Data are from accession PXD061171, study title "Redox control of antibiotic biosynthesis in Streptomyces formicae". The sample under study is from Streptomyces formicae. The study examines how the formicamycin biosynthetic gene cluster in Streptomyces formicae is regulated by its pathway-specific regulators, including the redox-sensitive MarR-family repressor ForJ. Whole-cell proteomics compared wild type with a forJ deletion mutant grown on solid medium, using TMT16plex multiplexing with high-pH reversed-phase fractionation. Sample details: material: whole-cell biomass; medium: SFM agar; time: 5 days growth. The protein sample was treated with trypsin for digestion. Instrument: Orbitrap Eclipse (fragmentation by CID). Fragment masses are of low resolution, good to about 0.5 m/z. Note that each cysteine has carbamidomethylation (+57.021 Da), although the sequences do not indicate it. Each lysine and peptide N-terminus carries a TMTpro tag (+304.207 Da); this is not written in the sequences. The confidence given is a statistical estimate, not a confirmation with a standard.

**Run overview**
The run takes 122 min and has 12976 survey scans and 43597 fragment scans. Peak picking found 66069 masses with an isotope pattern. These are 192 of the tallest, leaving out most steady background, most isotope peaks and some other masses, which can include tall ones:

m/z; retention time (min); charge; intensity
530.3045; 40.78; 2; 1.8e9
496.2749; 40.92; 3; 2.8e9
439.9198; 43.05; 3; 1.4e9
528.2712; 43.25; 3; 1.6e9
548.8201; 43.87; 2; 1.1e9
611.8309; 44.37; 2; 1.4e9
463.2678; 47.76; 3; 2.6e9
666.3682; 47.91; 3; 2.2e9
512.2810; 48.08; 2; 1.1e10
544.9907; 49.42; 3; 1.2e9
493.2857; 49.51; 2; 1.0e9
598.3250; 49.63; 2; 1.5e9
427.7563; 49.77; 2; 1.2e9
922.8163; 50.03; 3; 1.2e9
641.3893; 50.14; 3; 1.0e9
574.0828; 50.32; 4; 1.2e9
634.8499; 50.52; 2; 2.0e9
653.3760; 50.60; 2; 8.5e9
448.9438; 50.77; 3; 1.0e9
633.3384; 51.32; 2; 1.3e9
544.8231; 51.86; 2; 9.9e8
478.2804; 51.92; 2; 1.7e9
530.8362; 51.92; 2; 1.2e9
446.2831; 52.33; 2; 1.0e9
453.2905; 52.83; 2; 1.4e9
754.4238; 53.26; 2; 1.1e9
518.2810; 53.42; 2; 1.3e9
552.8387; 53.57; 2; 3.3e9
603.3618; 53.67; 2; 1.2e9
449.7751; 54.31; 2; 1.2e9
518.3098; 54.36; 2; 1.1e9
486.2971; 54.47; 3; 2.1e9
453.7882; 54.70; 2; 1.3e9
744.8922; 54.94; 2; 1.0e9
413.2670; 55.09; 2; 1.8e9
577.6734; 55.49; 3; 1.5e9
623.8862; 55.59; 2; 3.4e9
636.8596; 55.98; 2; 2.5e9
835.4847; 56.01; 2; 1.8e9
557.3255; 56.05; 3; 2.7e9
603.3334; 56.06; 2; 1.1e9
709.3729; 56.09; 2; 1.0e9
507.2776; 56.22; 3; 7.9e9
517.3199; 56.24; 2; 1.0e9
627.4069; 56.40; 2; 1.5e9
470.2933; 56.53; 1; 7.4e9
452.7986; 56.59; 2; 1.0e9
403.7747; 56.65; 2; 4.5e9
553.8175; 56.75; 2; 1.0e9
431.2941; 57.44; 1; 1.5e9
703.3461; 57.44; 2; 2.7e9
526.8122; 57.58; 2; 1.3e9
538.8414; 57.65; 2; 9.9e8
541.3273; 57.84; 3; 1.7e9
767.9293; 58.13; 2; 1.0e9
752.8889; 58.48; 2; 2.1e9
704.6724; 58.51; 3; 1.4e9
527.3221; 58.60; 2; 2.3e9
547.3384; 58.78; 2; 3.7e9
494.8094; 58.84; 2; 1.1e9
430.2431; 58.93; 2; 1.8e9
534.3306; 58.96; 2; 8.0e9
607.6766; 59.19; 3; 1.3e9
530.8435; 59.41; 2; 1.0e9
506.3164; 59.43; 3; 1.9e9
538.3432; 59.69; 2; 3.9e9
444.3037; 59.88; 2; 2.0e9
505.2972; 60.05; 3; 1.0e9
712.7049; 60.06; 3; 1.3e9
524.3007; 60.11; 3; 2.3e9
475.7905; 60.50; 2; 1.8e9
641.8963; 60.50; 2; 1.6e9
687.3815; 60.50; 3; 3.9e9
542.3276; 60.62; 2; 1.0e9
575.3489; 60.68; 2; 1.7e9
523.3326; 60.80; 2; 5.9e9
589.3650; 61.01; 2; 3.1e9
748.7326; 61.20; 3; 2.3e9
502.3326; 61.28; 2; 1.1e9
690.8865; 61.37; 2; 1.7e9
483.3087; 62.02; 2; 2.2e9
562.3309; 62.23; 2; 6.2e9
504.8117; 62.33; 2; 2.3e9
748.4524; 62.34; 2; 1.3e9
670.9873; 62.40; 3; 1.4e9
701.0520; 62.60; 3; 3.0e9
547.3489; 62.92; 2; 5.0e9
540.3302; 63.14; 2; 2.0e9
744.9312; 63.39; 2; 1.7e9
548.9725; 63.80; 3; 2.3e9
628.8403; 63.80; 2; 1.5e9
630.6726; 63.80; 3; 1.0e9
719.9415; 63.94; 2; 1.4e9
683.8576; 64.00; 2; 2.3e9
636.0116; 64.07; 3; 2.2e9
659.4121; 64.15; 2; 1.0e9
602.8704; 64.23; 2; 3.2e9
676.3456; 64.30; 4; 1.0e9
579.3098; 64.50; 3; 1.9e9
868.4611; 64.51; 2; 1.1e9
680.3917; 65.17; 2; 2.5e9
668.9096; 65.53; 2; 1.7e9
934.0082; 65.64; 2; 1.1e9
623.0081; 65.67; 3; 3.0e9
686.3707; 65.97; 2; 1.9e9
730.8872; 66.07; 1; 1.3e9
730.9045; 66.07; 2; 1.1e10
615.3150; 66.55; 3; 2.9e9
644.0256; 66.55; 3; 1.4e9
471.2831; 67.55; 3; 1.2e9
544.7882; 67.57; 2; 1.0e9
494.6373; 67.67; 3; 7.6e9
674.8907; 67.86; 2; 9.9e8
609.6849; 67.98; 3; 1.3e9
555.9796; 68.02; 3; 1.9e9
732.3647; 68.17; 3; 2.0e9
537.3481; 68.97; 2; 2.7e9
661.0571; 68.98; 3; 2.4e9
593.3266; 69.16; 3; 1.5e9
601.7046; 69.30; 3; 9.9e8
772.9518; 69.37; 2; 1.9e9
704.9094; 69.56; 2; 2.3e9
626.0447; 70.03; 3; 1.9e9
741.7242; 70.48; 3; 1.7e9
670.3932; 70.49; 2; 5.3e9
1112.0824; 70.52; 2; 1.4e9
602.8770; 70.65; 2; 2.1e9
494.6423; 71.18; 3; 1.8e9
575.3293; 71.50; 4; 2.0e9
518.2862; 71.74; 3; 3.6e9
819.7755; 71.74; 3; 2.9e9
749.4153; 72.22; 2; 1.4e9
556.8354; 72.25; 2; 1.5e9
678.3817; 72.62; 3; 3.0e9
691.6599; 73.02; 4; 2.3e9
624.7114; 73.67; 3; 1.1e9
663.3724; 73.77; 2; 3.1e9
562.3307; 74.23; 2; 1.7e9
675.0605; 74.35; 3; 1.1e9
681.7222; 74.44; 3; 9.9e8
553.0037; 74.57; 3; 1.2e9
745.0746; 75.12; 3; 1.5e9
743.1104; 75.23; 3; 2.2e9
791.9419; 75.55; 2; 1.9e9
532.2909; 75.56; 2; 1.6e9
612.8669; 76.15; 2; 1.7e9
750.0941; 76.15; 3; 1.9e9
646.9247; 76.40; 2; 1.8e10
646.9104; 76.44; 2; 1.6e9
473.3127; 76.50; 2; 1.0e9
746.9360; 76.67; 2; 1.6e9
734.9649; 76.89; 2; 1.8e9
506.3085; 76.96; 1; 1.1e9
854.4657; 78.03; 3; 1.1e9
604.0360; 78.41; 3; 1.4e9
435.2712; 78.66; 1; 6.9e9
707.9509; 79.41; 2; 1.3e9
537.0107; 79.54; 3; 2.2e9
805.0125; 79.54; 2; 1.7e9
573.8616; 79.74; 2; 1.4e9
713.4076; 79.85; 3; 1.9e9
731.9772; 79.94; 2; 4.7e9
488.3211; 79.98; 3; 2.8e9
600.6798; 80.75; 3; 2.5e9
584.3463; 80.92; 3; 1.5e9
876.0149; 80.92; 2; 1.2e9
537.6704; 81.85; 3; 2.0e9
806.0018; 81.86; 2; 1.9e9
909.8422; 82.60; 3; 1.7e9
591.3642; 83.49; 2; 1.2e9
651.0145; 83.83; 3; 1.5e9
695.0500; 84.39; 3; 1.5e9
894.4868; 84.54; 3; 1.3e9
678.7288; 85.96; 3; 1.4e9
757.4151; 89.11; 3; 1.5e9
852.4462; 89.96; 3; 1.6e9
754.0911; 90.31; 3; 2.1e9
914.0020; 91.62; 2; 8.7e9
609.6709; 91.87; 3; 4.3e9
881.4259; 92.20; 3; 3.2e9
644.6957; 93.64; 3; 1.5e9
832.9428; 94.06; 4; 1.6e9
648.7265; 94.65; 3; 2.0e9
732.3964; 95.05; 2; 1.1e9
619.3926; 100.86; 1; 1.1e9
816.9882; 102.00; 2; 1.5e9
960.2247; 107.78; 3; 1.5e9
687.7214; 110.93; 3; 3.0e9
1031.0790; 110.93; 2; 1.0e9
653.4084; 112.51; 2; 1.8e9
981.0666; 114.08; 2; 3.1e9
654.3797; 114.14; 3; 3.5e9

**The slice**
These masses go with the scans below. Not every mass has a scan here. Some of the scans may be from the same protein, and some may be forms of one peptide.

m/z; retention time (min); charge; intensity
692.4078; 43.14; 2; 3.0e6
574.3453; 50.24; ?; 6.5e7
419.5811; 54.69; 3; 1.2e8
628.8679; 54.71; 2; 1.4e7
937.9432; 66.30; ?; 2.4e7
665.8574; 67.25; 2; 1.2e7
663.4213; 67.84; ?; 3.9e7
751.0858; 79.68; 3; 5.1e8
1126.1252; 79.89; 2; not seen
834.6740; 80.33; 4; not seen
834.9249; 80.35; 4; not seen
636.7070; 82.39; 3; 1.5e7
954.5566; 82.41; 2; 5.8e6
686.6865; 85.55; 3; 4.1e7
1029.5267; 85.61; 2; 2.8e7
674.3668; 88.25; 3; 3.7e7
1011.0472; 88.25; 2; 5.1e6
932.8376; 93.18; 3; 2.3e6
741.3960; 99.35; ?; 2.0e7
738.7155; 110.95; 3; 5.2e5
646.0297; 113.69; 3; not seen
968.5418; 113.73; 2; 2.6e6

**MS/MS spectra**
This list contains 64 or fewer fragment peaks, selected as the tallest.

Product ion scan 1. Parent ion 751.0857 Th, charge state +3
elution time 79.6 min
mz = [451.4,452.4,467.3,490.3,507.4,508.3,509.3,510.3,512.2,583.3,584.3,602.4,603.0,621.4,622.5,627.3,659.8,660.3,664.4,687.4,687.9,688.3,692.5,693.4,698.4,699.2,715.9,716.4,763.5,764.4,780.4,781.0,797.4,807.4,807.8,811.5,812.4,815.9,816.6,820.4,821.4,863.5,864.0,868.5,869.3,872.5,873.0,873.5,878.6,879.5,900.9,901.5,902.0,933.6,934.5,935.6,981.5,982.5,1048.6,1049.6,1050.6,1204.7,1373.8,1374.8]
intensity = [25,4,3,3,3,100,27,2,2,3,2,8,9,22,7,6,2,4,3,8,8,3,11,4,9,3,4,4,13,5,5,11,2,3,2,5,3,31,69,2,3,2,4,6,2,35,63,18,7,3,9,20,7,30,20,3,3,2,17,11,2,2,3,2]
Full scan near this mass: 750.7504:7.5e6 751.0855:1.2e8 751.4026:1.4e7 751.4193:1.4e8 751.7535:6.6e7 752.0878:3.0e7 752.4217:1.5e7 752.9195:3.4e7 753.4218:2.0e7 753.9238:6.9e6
Proposed sequence: SGNTVGIDPDLGEALGK (firm, 99%)
Source protein: Putative arginine/ornithine binding protein (KY5_5402c, A0A291QF40)
Ions assigned:
508.3  y2
872.5  b15(2+)
815.9  b14(2+)
933.6  b7
509.3  y2+i
451.4  y1
621.4  y3
934.5  b7+i
1048.6  b8
763.5  b5
692.5  y4
1049.6  b8+i
900.9  b16(2+)
602.4  y9(2+)
687.4  b11(2+)
622.5  y3+i
878.6  y6
780.4  b13(2+)
764.4  b5+i
693.4  y4+i
452.4  y1+i
715.9  b12(2+)
664.4  b4
879.5  y6+i
1373.8  b11
659.8  y10(2+)
1374.8  b11+i
820.4  b6

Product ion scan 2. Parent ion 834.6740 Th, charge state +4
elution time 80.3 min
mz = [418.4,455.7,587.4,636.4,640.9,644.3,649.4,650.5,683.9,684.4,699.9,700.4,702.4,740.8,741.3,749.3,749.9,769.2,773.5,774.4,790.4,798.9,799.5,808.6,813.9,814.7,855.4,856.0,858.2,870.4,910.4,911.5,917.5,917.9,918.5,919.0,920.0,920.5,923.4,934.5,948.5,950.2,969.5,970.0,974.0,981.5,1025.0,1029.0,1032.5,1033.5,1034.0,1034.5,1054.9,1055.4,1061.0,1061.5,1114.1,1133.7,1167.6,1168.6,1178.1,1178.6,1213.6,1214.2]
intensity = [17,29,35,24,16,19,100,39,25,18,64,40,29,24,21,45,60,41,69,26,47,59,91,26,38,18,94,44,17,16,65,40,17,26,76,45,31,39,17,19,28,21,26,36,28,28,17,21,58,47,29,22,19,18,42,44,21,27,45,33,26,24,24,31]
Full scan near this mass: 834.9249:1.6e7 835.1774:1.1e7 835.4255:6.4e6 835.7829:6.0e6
Proposed sequence: LEQNQDTHQVVLWCLGEAHADVALER (firm, 99%)
Source protein: Translation elongation factor G-related protein (KY5_1312, A0A291Q3J0)
Ions assigned:
855.4  b19(3+) or b12(2+)
773.5  y7
910.4  y8
699.9  b9(2+)
798.9  b11(2+)
1032.5  b6
1033.5  b6+i
749.3  b10(2+)
1167.6  y11
911.5  y8+i
813.9  y14(2+)
587.4  y5
1168.6  y11+i
702.4  y6
455.7  y8(2+)
948.5  b13(2+)
981.5  y9
1133.7  b7
969.5  y17(2+)
1178.1  b17(2+)
774.4  y7+i
1213.6  b18(2+)
1029.0  b14(2+)
684.4  y6-18
418.4  b1
917.5  b5
640.9  y12(2+) or y17-18(3+)
870.4  y15(2+)

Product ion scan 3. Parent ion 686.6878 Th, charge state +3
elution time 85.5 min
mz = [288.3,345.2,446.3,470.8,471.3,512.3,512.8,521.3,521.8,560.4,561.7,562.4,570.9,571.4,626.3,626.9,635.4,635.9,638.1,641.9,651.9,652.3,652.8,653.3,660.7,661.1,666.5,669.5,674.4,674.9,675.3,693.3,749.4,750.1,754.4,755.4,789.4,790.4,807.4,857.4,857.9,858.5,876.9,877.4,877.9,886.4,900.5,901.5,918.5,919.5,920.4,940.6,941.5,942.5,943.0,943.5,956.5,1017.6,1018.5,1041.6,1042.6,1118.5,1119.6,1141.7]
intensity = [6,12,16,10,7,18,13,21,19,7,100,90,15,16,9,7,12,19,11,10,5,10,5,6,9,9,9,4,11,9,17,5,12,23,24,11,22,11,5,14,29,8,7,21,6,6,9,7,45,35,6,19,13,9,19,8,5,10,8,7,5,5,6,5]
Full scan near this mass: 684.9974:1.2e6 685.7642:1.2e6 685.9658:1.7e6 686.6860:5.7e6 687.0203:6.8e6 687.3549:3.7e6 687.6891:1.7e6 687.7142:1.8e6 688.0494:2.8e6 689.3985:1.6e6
Proposed sequence: TGYGAWTVEDLDTGLR (firm, 99%)
Source protein: Phosphotransferase (KY5_3096c, A0A291Q9K6)
Ions assigned:
561.7  b8-18(2+)
918.5  y8
754.4  b5
789.4  y7
940.6  b6
446.3  y4
570.9  b8(2+)
857.4  b13(2+)
941.5  b6+i
635.4  b9(2+)
749.4  b11(2+)
345.2  y3
790.4  y7+i
674.4  y6
755.4  b5+i
1017.6  y9
900.5  y8-18
626.3  b3
1018.5  y9+i
1041.6  b7
876.9  b14-18(2+)
288.3  y2
652.8  y11(2+)
1042.6  b7+i
1118.5  y10

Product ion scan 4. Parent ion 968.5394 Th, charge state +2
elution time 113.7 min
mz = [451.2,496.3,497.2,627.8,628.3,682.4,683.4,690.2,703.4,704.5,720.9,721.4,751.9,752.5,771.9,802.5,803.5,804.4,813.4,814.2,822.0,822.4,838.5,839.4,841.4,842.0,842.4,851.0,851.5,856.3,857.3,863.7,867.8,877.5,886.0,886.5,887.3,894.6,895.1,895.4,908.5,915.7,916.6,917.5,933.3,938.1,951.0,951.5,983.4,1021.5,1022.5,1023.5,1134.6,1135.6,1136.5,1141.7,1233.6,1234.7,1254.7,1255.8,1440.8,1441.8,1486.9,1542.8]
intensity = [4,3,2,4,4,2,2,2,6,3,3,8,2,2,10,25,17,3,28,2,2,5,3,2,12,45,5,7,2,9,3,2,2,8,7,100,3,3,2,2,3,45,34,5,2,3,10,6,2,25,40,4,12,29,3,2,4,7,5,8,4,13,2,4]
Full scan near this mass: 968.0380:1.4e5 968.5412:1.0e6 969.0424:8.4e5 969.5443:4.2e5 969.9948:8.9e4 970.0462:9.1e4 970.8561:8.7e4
Proposed sequence: ADLVVLPELWTTGAF (good, 85%)
Source protein: N-formylglutamate deformylase (KY5_4140, A0A291QC61)
Ions assigned:
915.7  b6
1021.5  y9
802.5  b5
1134.6  y10
703.4  b4
1254.7  b9
1440.8  b10
1542.8  y14-18
704.5  b4+i
496.3  y5
1141.7  b8
682.4  y6

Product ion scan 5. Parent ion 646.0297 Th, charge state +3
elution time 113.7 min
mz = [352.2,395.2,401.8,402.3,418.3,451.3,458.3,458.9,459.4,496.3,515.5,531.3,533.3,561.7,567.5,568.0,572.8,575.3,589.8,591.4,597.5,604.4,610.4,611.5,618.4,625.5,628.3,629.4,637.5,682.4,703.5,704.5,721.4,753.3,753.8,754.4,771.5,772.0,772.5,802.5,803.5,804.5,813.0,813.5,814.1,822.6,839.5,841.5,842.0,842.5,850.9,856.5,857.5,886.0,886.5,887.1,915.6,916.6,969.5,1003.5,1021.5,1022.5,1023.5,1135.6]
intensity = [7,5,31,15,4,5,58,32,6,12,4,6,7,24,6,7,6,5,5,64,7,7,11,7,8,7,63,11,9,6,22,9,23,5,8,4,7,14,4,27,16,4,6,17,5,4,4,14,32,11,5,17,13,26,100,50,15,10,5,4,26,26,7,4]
The same neutral mass as scan 4, in a different charge state and at about the same time. The peaks in common include that scan's b4, b5, b6, y5, y6 and y9.
Proposed sequence: ADLVVLPELWTTGAF (good, 90%)
Source protein: N-formylglutamate deformylase (KY5_4140, A0A291QC61)
Ions assigned:
628.3  b9(2+)
401.8  b5(2+)
802.5  b5
1021.5  y9
886.0  b14(2+)
721.4  b10(2+)
703.5  b4
803.5  b5+i
915.6  b6
841.5  b13-18(2+)
496.3  y5
916.6  b6+i
704.5  b4+i
771.5  b11(2+)
604.4  b3
682.4  y6
813.0  b12-18(2+)
395.2  y4

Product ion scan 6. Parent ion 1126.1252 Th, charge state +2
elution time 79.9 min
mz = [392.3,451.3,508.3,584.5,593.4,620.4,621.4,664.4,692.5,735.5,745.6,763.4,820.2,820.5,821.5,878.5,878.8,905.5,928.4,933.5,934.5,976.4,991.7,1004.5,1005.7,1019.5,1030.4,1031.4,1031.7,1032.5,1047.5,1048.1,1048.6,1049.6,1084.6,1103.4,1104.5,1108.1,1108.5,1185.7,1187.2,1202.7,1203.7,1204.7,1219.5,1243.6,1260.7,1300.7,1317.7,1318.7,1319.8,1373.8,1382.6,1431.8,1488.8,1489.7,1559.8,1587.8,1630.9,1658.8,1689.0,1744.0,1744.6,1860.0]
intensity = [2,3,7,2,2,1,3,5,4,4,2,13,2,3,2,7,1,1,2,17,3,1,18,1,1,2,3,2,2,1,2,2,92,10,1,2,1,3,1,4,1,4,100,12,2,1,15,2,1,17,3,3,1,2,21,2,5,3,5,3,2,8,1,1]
Same neutral mass as scan 1, at another charge and at about the same time. The peaks in common include that scan's b7, b8, b11, y1, y2, y3, y4 and y6.
Proposed sequence: SGNTVGIDPDLGEALGK (firm, 99%)
Source protein: Putative arginine/ornithine binding protein (KY5_5402c, A0A291QF40)
Ions assigned:
1203.7  y9
1048.6  b8
1488.8  y12
991.7  y7
933.5  b7
1318.7  y10
1260.7  b10
763.4  b5
1204.7  y9+i
1049.6  b8+i
1744.0  b15
508.3  y2
878.5  y6
664.4  b4
1630.9  b14
1559.8  b13
735.5  a5
1185.7  y9-18
692.5  y4
820.5  b6
1319.8  y10+i
1373.8  b11
1587.8  y13
1030.4  b8-18
934.5  b7+i
451.3  y1
621.4  y3
1431.8  y11
821.5  y5
1689.0  y14
1489.7  y12+i
1031.4  b8-18+i

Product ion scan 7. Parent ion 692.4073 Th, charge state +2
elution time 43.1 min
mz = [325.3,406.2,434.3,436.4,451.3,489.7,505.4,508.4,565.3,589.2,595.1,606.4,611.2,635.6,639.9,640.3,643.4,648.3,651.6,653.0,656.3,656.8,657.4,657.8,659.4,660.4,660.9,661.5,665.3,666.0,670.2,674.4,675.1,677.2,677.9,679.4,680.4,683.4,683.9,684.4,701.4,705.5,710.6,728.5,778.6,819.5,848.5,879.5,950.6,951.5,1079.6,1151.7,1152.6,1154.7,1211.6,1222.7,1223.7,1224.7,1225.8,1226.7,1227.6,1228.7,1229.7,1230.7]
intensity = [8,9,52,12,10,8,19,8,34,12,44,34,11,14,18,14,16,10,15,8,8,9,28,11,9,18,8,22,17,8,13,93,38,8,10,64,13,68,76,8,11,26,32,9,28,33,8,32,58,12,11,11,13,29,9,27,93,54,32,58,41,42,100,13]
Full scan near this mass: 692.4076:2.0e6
Proposed sequence: EATVNGGK (firm, 99%)
Source protein: Putative arginine/ornithine binding protein (KY5_5402c, A0A291QF40)
Ions assigned:
683.4  p-18(2+)
679.4  y4
950.6  y7
434.3  b1
565.3  y3
606.4  b3
819.5  b5
879.5  y6
778.6  y5
705.5  b4
505.4  b2
680.4  y4+i
951.5  y7+i
451.3  y1
406.2  a1
508.4  y2
848.5  a6

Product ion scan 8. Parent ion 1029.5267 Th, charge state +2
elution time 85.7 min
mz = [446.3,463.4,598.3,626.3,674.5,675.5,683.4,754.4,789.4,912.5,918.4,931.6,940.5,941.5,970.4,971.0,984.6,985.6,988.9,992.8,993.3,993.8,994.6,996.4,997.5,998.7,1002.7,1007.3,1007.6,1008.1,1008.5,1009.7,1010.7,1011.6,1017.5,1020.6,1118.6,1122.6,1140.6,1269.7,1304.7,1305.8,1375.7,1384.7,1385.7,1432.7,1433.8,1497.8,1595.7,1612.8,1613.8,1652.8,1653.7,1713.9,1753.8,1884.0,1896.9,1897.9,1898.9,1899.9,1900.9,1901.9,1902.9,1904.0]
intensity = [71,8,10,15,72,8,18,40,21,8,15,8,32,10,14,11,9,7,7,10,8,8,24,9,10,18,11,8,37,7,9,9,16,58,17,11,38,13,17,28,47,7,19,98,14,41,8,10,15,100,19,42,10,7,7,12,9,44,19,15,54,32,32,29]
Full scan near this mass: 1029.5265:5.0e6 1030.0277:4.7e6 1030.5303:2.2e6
Same neutral mass as scan 3, in a different charge state and at about the same time. Recurring here: that scan's b5, b6, y4, y6, y7, y8, y9 and y10.
Proposed sequence: TGYGAWTVEDLDTGLR (firm, 99%)
Source protein: Phosphotransferase (KY5_3096c, A0A291Q9K6)
Ions assigned:
1612.8  b12
1384.7  b10
674.5  y6
446.3  y4
1304.7  y11
1652.8  y15
1432.7  y13
754.4  b5
1118.6  y10
940.5  b6
1269.7  b9
789.4  y7
1613.8  b12+i
1375.7  y12
683.4  b4
1017.5  y9
1140.6  b8
1595.7  y14
918.4  y8
626.3  b3
1385.7  b10+i
1122.6  b8-18
1884.0  b15
1020.6  p-18(2+)
941.5  b6+i
1653.7  y15+i
1497.8  b11
598.3  a3
463.4  b2
912.5  a6
675.5  y6+i
1433.8  y13+i
1713.9  b13
1753.8  b14-17
1305.8  y11+i

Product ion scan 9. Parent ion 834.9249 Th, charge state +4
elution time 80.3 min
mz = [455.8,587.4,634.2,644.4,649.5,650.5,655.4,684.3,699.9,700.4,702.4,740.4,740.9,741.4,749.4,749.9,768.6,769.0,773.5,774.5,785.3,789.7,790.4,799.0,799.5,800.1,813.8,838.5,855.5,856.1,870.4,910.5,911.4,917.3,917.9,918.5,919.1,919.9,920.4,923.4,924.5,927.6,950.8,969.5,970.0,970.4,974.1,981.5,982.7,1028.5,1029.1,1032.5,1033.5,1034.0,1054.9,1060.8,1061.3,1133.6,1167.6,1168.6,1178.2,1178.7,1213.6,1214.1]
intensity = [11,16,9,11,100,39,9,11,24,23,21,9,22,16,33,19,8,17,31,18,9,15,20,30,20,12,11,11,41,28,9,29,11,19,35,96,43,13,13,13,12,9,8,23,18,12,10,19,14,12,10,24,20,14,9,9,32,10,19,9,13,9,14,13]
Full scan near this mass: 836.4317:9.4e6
Proposed sequence: LEQNQDTHQVVLWCLGEAHADVALER at M+1 (firm, 99%)
Source protein: Translation elongation factor G-related protein (KY5_1312, A0A291Q3J0)
Ions assigned:
855.5  b12(2+) or b19(3+)
749.4  b10(2+)
773.5  y7
799.0  b11(2+)
910.5  y8
699.9  b9(2+)
1032.5  b6
969.5  y17(2+)
702.4  y6
981.5  y9
1167.6  y11
774.5  y7+i
587.4  y5
1213.6  b18(2+)
982.7  y9+i
1178.2  b17(2+)
920.4  y16(2+)
1028.5  b14(2+)
911.4  y8+i
455.8  y8(2+)
684.3  y6-18
813.8  y14(2+)
1133.6  b7
870.4  y15(2+)
1168.6  y11+i

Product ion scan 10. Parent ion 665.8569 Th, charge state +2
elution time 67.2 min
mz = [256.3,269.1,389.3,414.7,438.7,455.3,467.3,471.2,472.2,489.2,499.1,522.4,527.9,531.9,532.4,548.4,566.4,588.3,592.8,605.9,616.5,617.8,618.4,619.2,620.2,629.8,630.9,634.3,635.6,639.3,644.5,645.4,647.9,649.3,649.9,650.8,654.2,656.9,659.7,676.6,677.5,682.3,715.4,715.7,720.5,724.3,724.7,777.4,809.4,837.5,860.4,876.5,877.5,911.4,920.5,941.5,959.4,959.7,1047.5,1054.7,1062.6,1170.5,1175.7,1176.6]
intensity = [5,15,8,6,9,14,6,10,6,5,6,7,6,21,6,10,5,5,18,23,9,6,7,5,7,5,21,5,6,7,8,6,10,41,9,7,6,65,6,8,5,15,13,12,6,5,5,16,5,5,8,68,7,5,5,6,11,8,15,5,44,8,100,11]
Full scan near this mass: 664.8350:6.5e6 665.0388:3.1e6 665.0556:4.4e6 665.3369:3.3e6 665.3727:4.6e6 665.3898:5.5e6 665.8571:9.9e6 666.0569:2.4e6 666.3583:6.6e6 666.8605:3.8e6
Proposed sequence: AASDAGVWLH (firm, 99%)
Source protein: N-formylglutamate deformylase (KY5_4140, A0A291QC61)
Ions assigned:
1175.7  b9
876.5  b7
656.9  p-18(2+)
1062.6  b8
649.3  b4
777.4  b6
682.3  y6
269.1  y2
455.3  y3
1176.6  b9+i
877.5  b7+i
720.5  b5

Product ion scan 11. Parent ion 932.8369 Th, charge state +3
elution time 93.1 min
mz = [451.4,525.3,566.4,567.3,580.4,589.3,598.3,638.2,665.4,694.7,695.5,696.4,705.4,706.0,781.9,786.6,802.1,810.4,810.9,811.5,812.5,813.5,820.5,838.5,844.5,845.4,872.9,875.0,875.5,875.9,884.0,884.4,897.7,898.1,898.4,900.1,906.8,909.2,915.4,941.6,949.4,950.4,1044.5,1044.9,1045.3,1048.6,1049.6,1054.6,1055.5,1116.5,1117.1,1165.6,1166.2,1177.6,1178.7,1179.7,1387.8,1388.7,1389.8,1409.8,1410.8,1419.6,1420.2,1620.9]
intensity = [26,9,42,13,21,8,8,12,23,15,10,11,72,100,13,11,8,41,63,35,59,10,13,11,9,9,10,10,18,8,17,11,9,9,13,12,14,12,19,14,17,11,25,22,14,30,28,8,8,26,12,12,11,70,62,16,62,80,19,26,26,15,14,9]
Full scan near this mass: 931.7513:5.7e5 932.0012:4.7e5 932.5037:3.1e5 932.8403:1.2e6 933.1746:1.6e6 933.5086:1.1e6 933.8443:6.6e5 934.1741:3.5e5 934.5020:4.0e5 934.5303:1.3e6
Proposed sequence: ICEIEVEPLPGGSGIEFVDK (firm, 99%)
Source protein: Translation elongation factor G-related protein (KY5_1312, A0A291Q3J0)
Ions assigned:
705.4  y11(2+)
1177.6  b7
810.9  y13(2+)
1178.7  b7+i
1387.8  b9
812.5  y4
566.4  y2
1048.6  b6
1410.8  y11+i
1409.8  y11
451.4  y1
665.4  y3
949.4  b5
941.6  y5
567.3  y2+i
820.5  b4
950.4  b5+i
813.5  y4+i
875.0  y14(2+)
1054.6  y6

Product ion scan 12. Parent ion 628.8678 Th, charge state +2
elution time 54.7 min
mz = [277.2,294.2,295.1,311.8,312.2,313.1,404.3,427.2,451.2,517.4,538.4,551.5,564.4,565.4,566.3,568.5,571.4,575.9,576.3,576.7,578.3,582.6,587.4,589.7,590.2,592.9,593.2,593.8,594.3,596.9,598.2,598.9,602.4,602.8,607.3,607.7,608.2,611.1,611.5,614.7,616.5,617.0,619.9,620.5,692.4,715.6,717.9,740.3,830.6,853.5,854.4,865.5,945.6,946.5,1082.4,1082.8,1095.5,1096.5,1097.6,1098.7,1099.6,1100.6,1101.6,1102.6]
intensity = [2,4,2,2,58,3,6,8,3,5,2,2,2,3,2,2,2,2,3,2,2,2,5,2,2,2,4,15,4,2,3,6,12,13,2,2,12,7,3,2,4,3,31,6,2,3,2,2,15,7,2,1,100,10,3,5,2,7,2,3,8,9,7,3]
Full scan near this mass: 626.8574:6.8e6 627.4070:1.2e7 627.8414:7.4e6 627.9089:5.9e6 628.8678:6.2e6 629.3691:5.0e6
Proposed sequence: VLVVDDHR (good, 95%)
Source protein: Response regulator transcription factor (J4032_32850, A0ABY3WSJ1)
Ions assigned:
945.6  b6
312.2  y2
619.9  p-18(2+)
830.6  b5
946.5  b6+i
427.2  y3
853.5  y7
404.3  b1
1082.8  b7
517.4  b2
616.5  b3
294.2  y2-18
715.6  b4
854.4  y7+i

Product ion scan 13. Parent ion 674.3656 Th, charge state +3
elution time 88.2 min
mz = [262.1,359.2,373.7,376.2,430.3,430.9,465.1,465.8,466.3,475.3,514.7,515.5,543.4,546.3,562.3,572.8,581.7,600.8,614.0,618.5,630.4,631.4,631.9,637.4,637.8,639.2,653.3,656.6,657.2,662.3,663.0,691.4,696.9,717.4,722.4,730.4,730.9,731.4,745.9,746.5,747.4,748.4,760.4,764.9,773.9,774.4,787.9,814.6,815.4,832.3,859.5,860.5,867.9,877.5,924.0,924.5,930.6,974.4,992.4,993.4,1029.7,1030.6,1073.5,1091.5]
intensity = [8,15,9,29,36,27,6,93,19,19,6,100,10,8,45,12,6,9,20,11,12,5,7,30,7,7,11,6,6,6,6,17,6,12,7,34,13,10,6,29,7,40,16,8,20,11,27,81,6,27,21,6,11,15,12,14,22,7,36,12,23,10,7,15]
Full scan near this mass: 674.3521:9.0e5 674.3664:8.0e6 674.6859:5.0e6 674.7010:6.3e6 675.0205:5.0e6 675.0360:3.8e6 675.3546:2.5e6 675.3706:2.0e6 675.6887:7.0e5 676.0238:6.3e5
Proposed sequence: SLIQIAVDEGESVNSR (firm, 99%)
Source protein: N-formylglutamate deformylase (KY5_4140, A0A291QC61)
Ions assigned:
515.5  b7(2+)
465.8  b6(2+)
814.6  b13-18(2+)
562.3  y5
748.4  y7
430.3  b5(2+) or y8-18(2+)
992.4  y9
730.4  b11(2+)
637.4  b9(2+)
376.2  y3
746.5  b4
1029.7  b7
930.6  b6
859.5  b5
773.9  b12(2+)
475.3  y4
691.4  y6
359.2  y3-17
877.5  y8
1091.5  y10
572.8  y11-18(2+) or b8(2+)
993.4  y9+i
924.0  b15(2+)
618.5  b3
1030.6  b7+i
546.3  y10(2+)
764.9  b12-18(2+)
262.1  y2
974.4  y9-18
1073.5  y10-18
747.4  b4+i
860.5  b5+i
581.7  y11(2+)

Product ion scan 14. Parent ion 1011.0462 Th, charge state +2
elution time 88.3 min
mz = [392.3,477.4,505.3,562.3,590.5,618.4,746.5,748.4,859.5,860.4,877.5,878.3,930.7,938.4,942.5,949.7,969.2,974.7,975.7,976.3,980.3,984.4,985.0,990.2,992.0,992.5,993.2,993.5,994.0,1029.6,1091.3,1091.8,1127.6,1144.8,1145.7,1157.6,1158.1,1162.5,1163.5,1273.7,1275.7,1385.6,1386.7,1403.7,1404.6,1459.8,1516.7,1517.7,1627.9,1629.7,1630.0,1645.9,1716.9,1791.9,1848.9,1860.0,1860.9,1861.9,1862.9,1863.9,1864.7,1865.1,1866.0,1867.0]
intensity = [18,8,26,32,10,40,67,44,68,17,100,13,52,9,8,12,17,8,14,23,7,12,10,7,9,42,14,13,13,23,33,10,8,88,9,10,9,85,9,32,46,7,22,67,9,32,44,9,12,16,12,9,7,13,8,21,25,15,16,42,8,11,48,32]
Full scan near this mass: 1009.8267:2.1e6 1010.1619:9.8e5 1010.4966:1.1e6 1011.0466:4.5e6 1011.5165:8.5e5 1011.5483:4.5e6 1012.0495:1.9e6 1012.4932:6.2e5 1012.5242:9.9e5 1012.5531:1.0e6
Same neutral mass as scan 13, at another charge and at about the same time. Shared peaks include that scan's b5, b6, b7, y5, y7, y8, y9 and y10.
Proposed sequence: SLIQIAVDEGESVNSR (firm, 99%)
Source protein: N-formylglutamate deformylase (KY5_4140, A0A291QC61)
Ions assigned:
877.5  y8
1144.8  b8
1162.5  y11
859.5  b5
746.5  b4
1403.7  y13
930.7  b6
1275.7  y12
1516.7  y14
748.4  y7
992.5  y9
618.4  b3
1091.3  y10
1273.7  b9
1459.8  b11
562.3  y5
505.3  b2
1029.6  b7
1386.7  y13-17
392.3  b1
860.4  b5+i
1629.7  y15
878.3  y8+i
1627.9  b13-18
590.5  a3
1404.6  y13+i
1517.7  y14+i
1145.7  b8+i
1645.9  b13
1163.5  y11+i
1127.6  b8-17
477.4  a2
1385.6  y13-18

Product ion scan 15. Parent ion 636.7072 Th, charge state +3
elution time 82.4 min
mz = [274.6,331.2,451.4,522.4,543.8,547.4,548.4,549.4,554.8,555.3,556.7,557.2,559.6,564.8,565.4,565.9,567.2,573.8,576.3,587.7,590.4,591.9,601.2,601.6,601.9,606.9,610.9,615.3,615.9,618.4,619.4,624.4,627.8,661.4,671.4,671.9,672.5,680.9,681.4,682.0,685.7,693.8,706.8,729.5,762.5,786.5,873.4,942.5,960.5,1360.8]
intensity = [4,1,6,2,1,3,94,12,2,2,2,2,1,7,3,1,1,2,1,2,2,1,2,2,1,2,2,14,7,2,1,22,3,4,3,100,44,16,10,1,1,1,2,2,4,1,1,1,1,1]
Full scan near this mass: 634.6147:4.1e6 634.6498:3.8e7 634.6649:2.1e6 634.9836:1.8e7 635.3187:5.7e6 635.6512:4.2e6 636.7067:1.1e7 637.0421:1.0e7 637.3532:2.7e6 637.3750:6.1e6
Proposed sequence: GVEPVSSWTLPK (firm, 99%)
Source protein: Putative membrane protein (KY5_2251c, A0A291Q6C3)
Ions assigned:
671.9  b10-18(2+)
548.4  y2
624.4  b9(2+)
680.9  b10(2+)
615.3  b9-18(2+)
549.4  y2+i
564.8  b8-18(2+)
451.4  y1
762.5  y4
661.4  y3
274.6  y2(2+)
729.5  b11(2+)
590.4  b3
1360.8  b10

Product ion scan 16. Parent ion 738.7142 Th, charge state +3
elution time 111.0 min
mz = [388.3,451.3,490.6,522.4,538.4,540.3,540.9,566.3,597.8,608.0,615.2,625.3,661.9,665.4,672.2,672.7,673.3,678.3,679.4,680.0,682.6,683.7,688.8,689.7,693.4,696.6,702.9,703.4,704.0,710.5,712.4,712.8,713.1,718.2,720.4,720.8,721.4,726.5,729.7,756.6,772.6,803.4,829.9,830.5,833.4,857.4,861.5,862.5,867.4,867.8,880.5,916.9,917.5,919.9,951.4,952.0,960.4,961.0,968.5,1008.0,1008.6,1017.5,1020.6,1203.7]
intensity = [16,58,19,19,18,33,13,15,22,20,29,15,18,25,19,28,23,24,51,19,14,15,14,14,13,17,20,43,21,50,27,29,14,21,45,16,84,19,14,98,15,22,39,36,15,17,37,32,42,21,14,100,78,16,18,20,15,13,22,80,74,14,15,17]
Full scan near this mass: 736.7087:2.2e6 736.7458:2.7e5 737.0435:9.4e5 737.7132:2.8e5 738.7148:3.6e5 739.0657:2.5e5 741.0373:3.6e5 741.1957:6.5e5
Proposed sequence: VGTGVDFVDYFTAGVSIY (good, 90%)
Source protein: Putative arginine/ornithine binding protein (KY5_5402c, A0A291QF40)
Ions assigned:
916.9  b15(2+)
1008.0  b17-18(2+)
679.4  b10(2+)
710.5  y7
867.4  b14(2+)
829.9  b13-18(2+)
803.4  b12(2+)
597.8  b9(2+)
718.2  b5
538.4  y5
857.4  y8
1020.6  y9
960.4  b16(2+)
833.4  b6

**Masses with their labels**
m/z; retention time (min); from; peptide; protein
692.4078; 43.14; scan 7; EATVNGGK; Putative arginine/ornithine binding protein (A0A291QF40)
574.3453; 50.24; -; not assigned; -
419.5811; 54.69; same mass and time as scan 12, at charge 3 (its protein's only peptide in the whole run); VLVVDDHR; Response regulator transcription factor (A0ABY3WSJ1) (rests on one peptide)
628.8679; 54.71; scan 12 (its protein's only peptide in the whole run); VLVVDDHR; Response regulator transcription factor (A0ABY3WSJ1) (rests on one peptide)
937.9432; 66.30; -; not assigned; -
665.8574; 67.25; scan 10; AASDAGVWLH; N-formylglutamate deformylase (A0A291QC61)
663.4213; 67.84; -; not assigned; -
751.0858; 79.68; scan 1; SGNTVGIDPDLGEALGK; Putative arginine/ornithine binding protein (A0A291QF40)
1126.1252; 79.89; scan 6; SGNTVGIDPDLGEALGK; Putative arginine/ornithine binding protein (A0A291QF40)
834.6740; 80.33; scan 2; LEQNQDTHQVVLWCLGEAHADVALER; Translation elongation factor G-related protein (A0A291Q3J0)
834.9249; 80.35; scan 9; LEQNQDTHQVVLWCLGEAHADVALER at M+1; Translation elongation factor G-related protein (A0A291Q3J0)
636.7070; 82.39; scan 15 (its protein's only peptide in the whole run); GVEPVSSWTLPK; Putative membrane protein (A0A291Q6C3) (rests on one peptide)
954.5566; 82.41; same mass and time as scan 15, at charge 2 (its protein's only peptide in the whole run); GVEPVSSWTLPK; Putative membrane protein (A0A291Q6C3) (rests on one peptide)
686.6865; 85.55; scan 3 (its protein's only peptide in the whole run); TGYGAWTVEDLDTGLR; Phosphotransferase (A0A291Q9K6) (rests on one peptide)
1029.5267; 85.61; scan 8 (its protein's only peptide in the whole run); TGYGAWTVEDLDTGLR; Phosphotransferase (A0A291Q9K6) (rests on one peptide)
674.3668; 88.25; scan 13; SLIQIAVDEGESVNSR; N-formylglutamate deformylase (A0A291QC61)
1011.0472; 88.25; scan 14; SLIQIAVDEGESVNSR; N-formylglutamate deformylase (A0A291QC61)
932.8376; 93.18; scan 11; ICEIEVEPLPGGSGIEFVDK; Translation elongation factor G-related protein (A0A291Q3J0)
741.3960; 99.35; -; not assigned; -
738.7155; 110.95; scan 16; VGTGVDFVDYFTAGVSIY; Putative arginine/ornithine binding protein (A0A291QF40)
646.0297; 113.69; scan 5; ADLVVLPELWTTGAF; N-formylglutamate deformylase (A0A291QC61)
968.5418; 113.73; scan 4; ADLVVLPELWTTGAF; N-formylglutamate deformylase (A0A291QC61)

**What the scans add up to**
- Scans 1, 6, 7 and 16: 3 peptides of Putative arginine/ornithine binding protein (KY5_5402c, A0A291QF40). These scans cover residues 84-100, 150-167 and 311-318 of its 318 residues.
- Scans 2, 9 and 11: 2 peptides of Translation elongation factor G-related protein (KY5_1312, A0A291Q3J0). These scans cover residues 476-501 and 545-564 of its 732 residues.
- Scans 4, 5, 10, 13 and 14: 3 peptides of N-formylglutamate deformylase (KY5_4140, A0A291QC61). These scans cover residues 4-19, 36-50 and 73-82 of its 267 residues.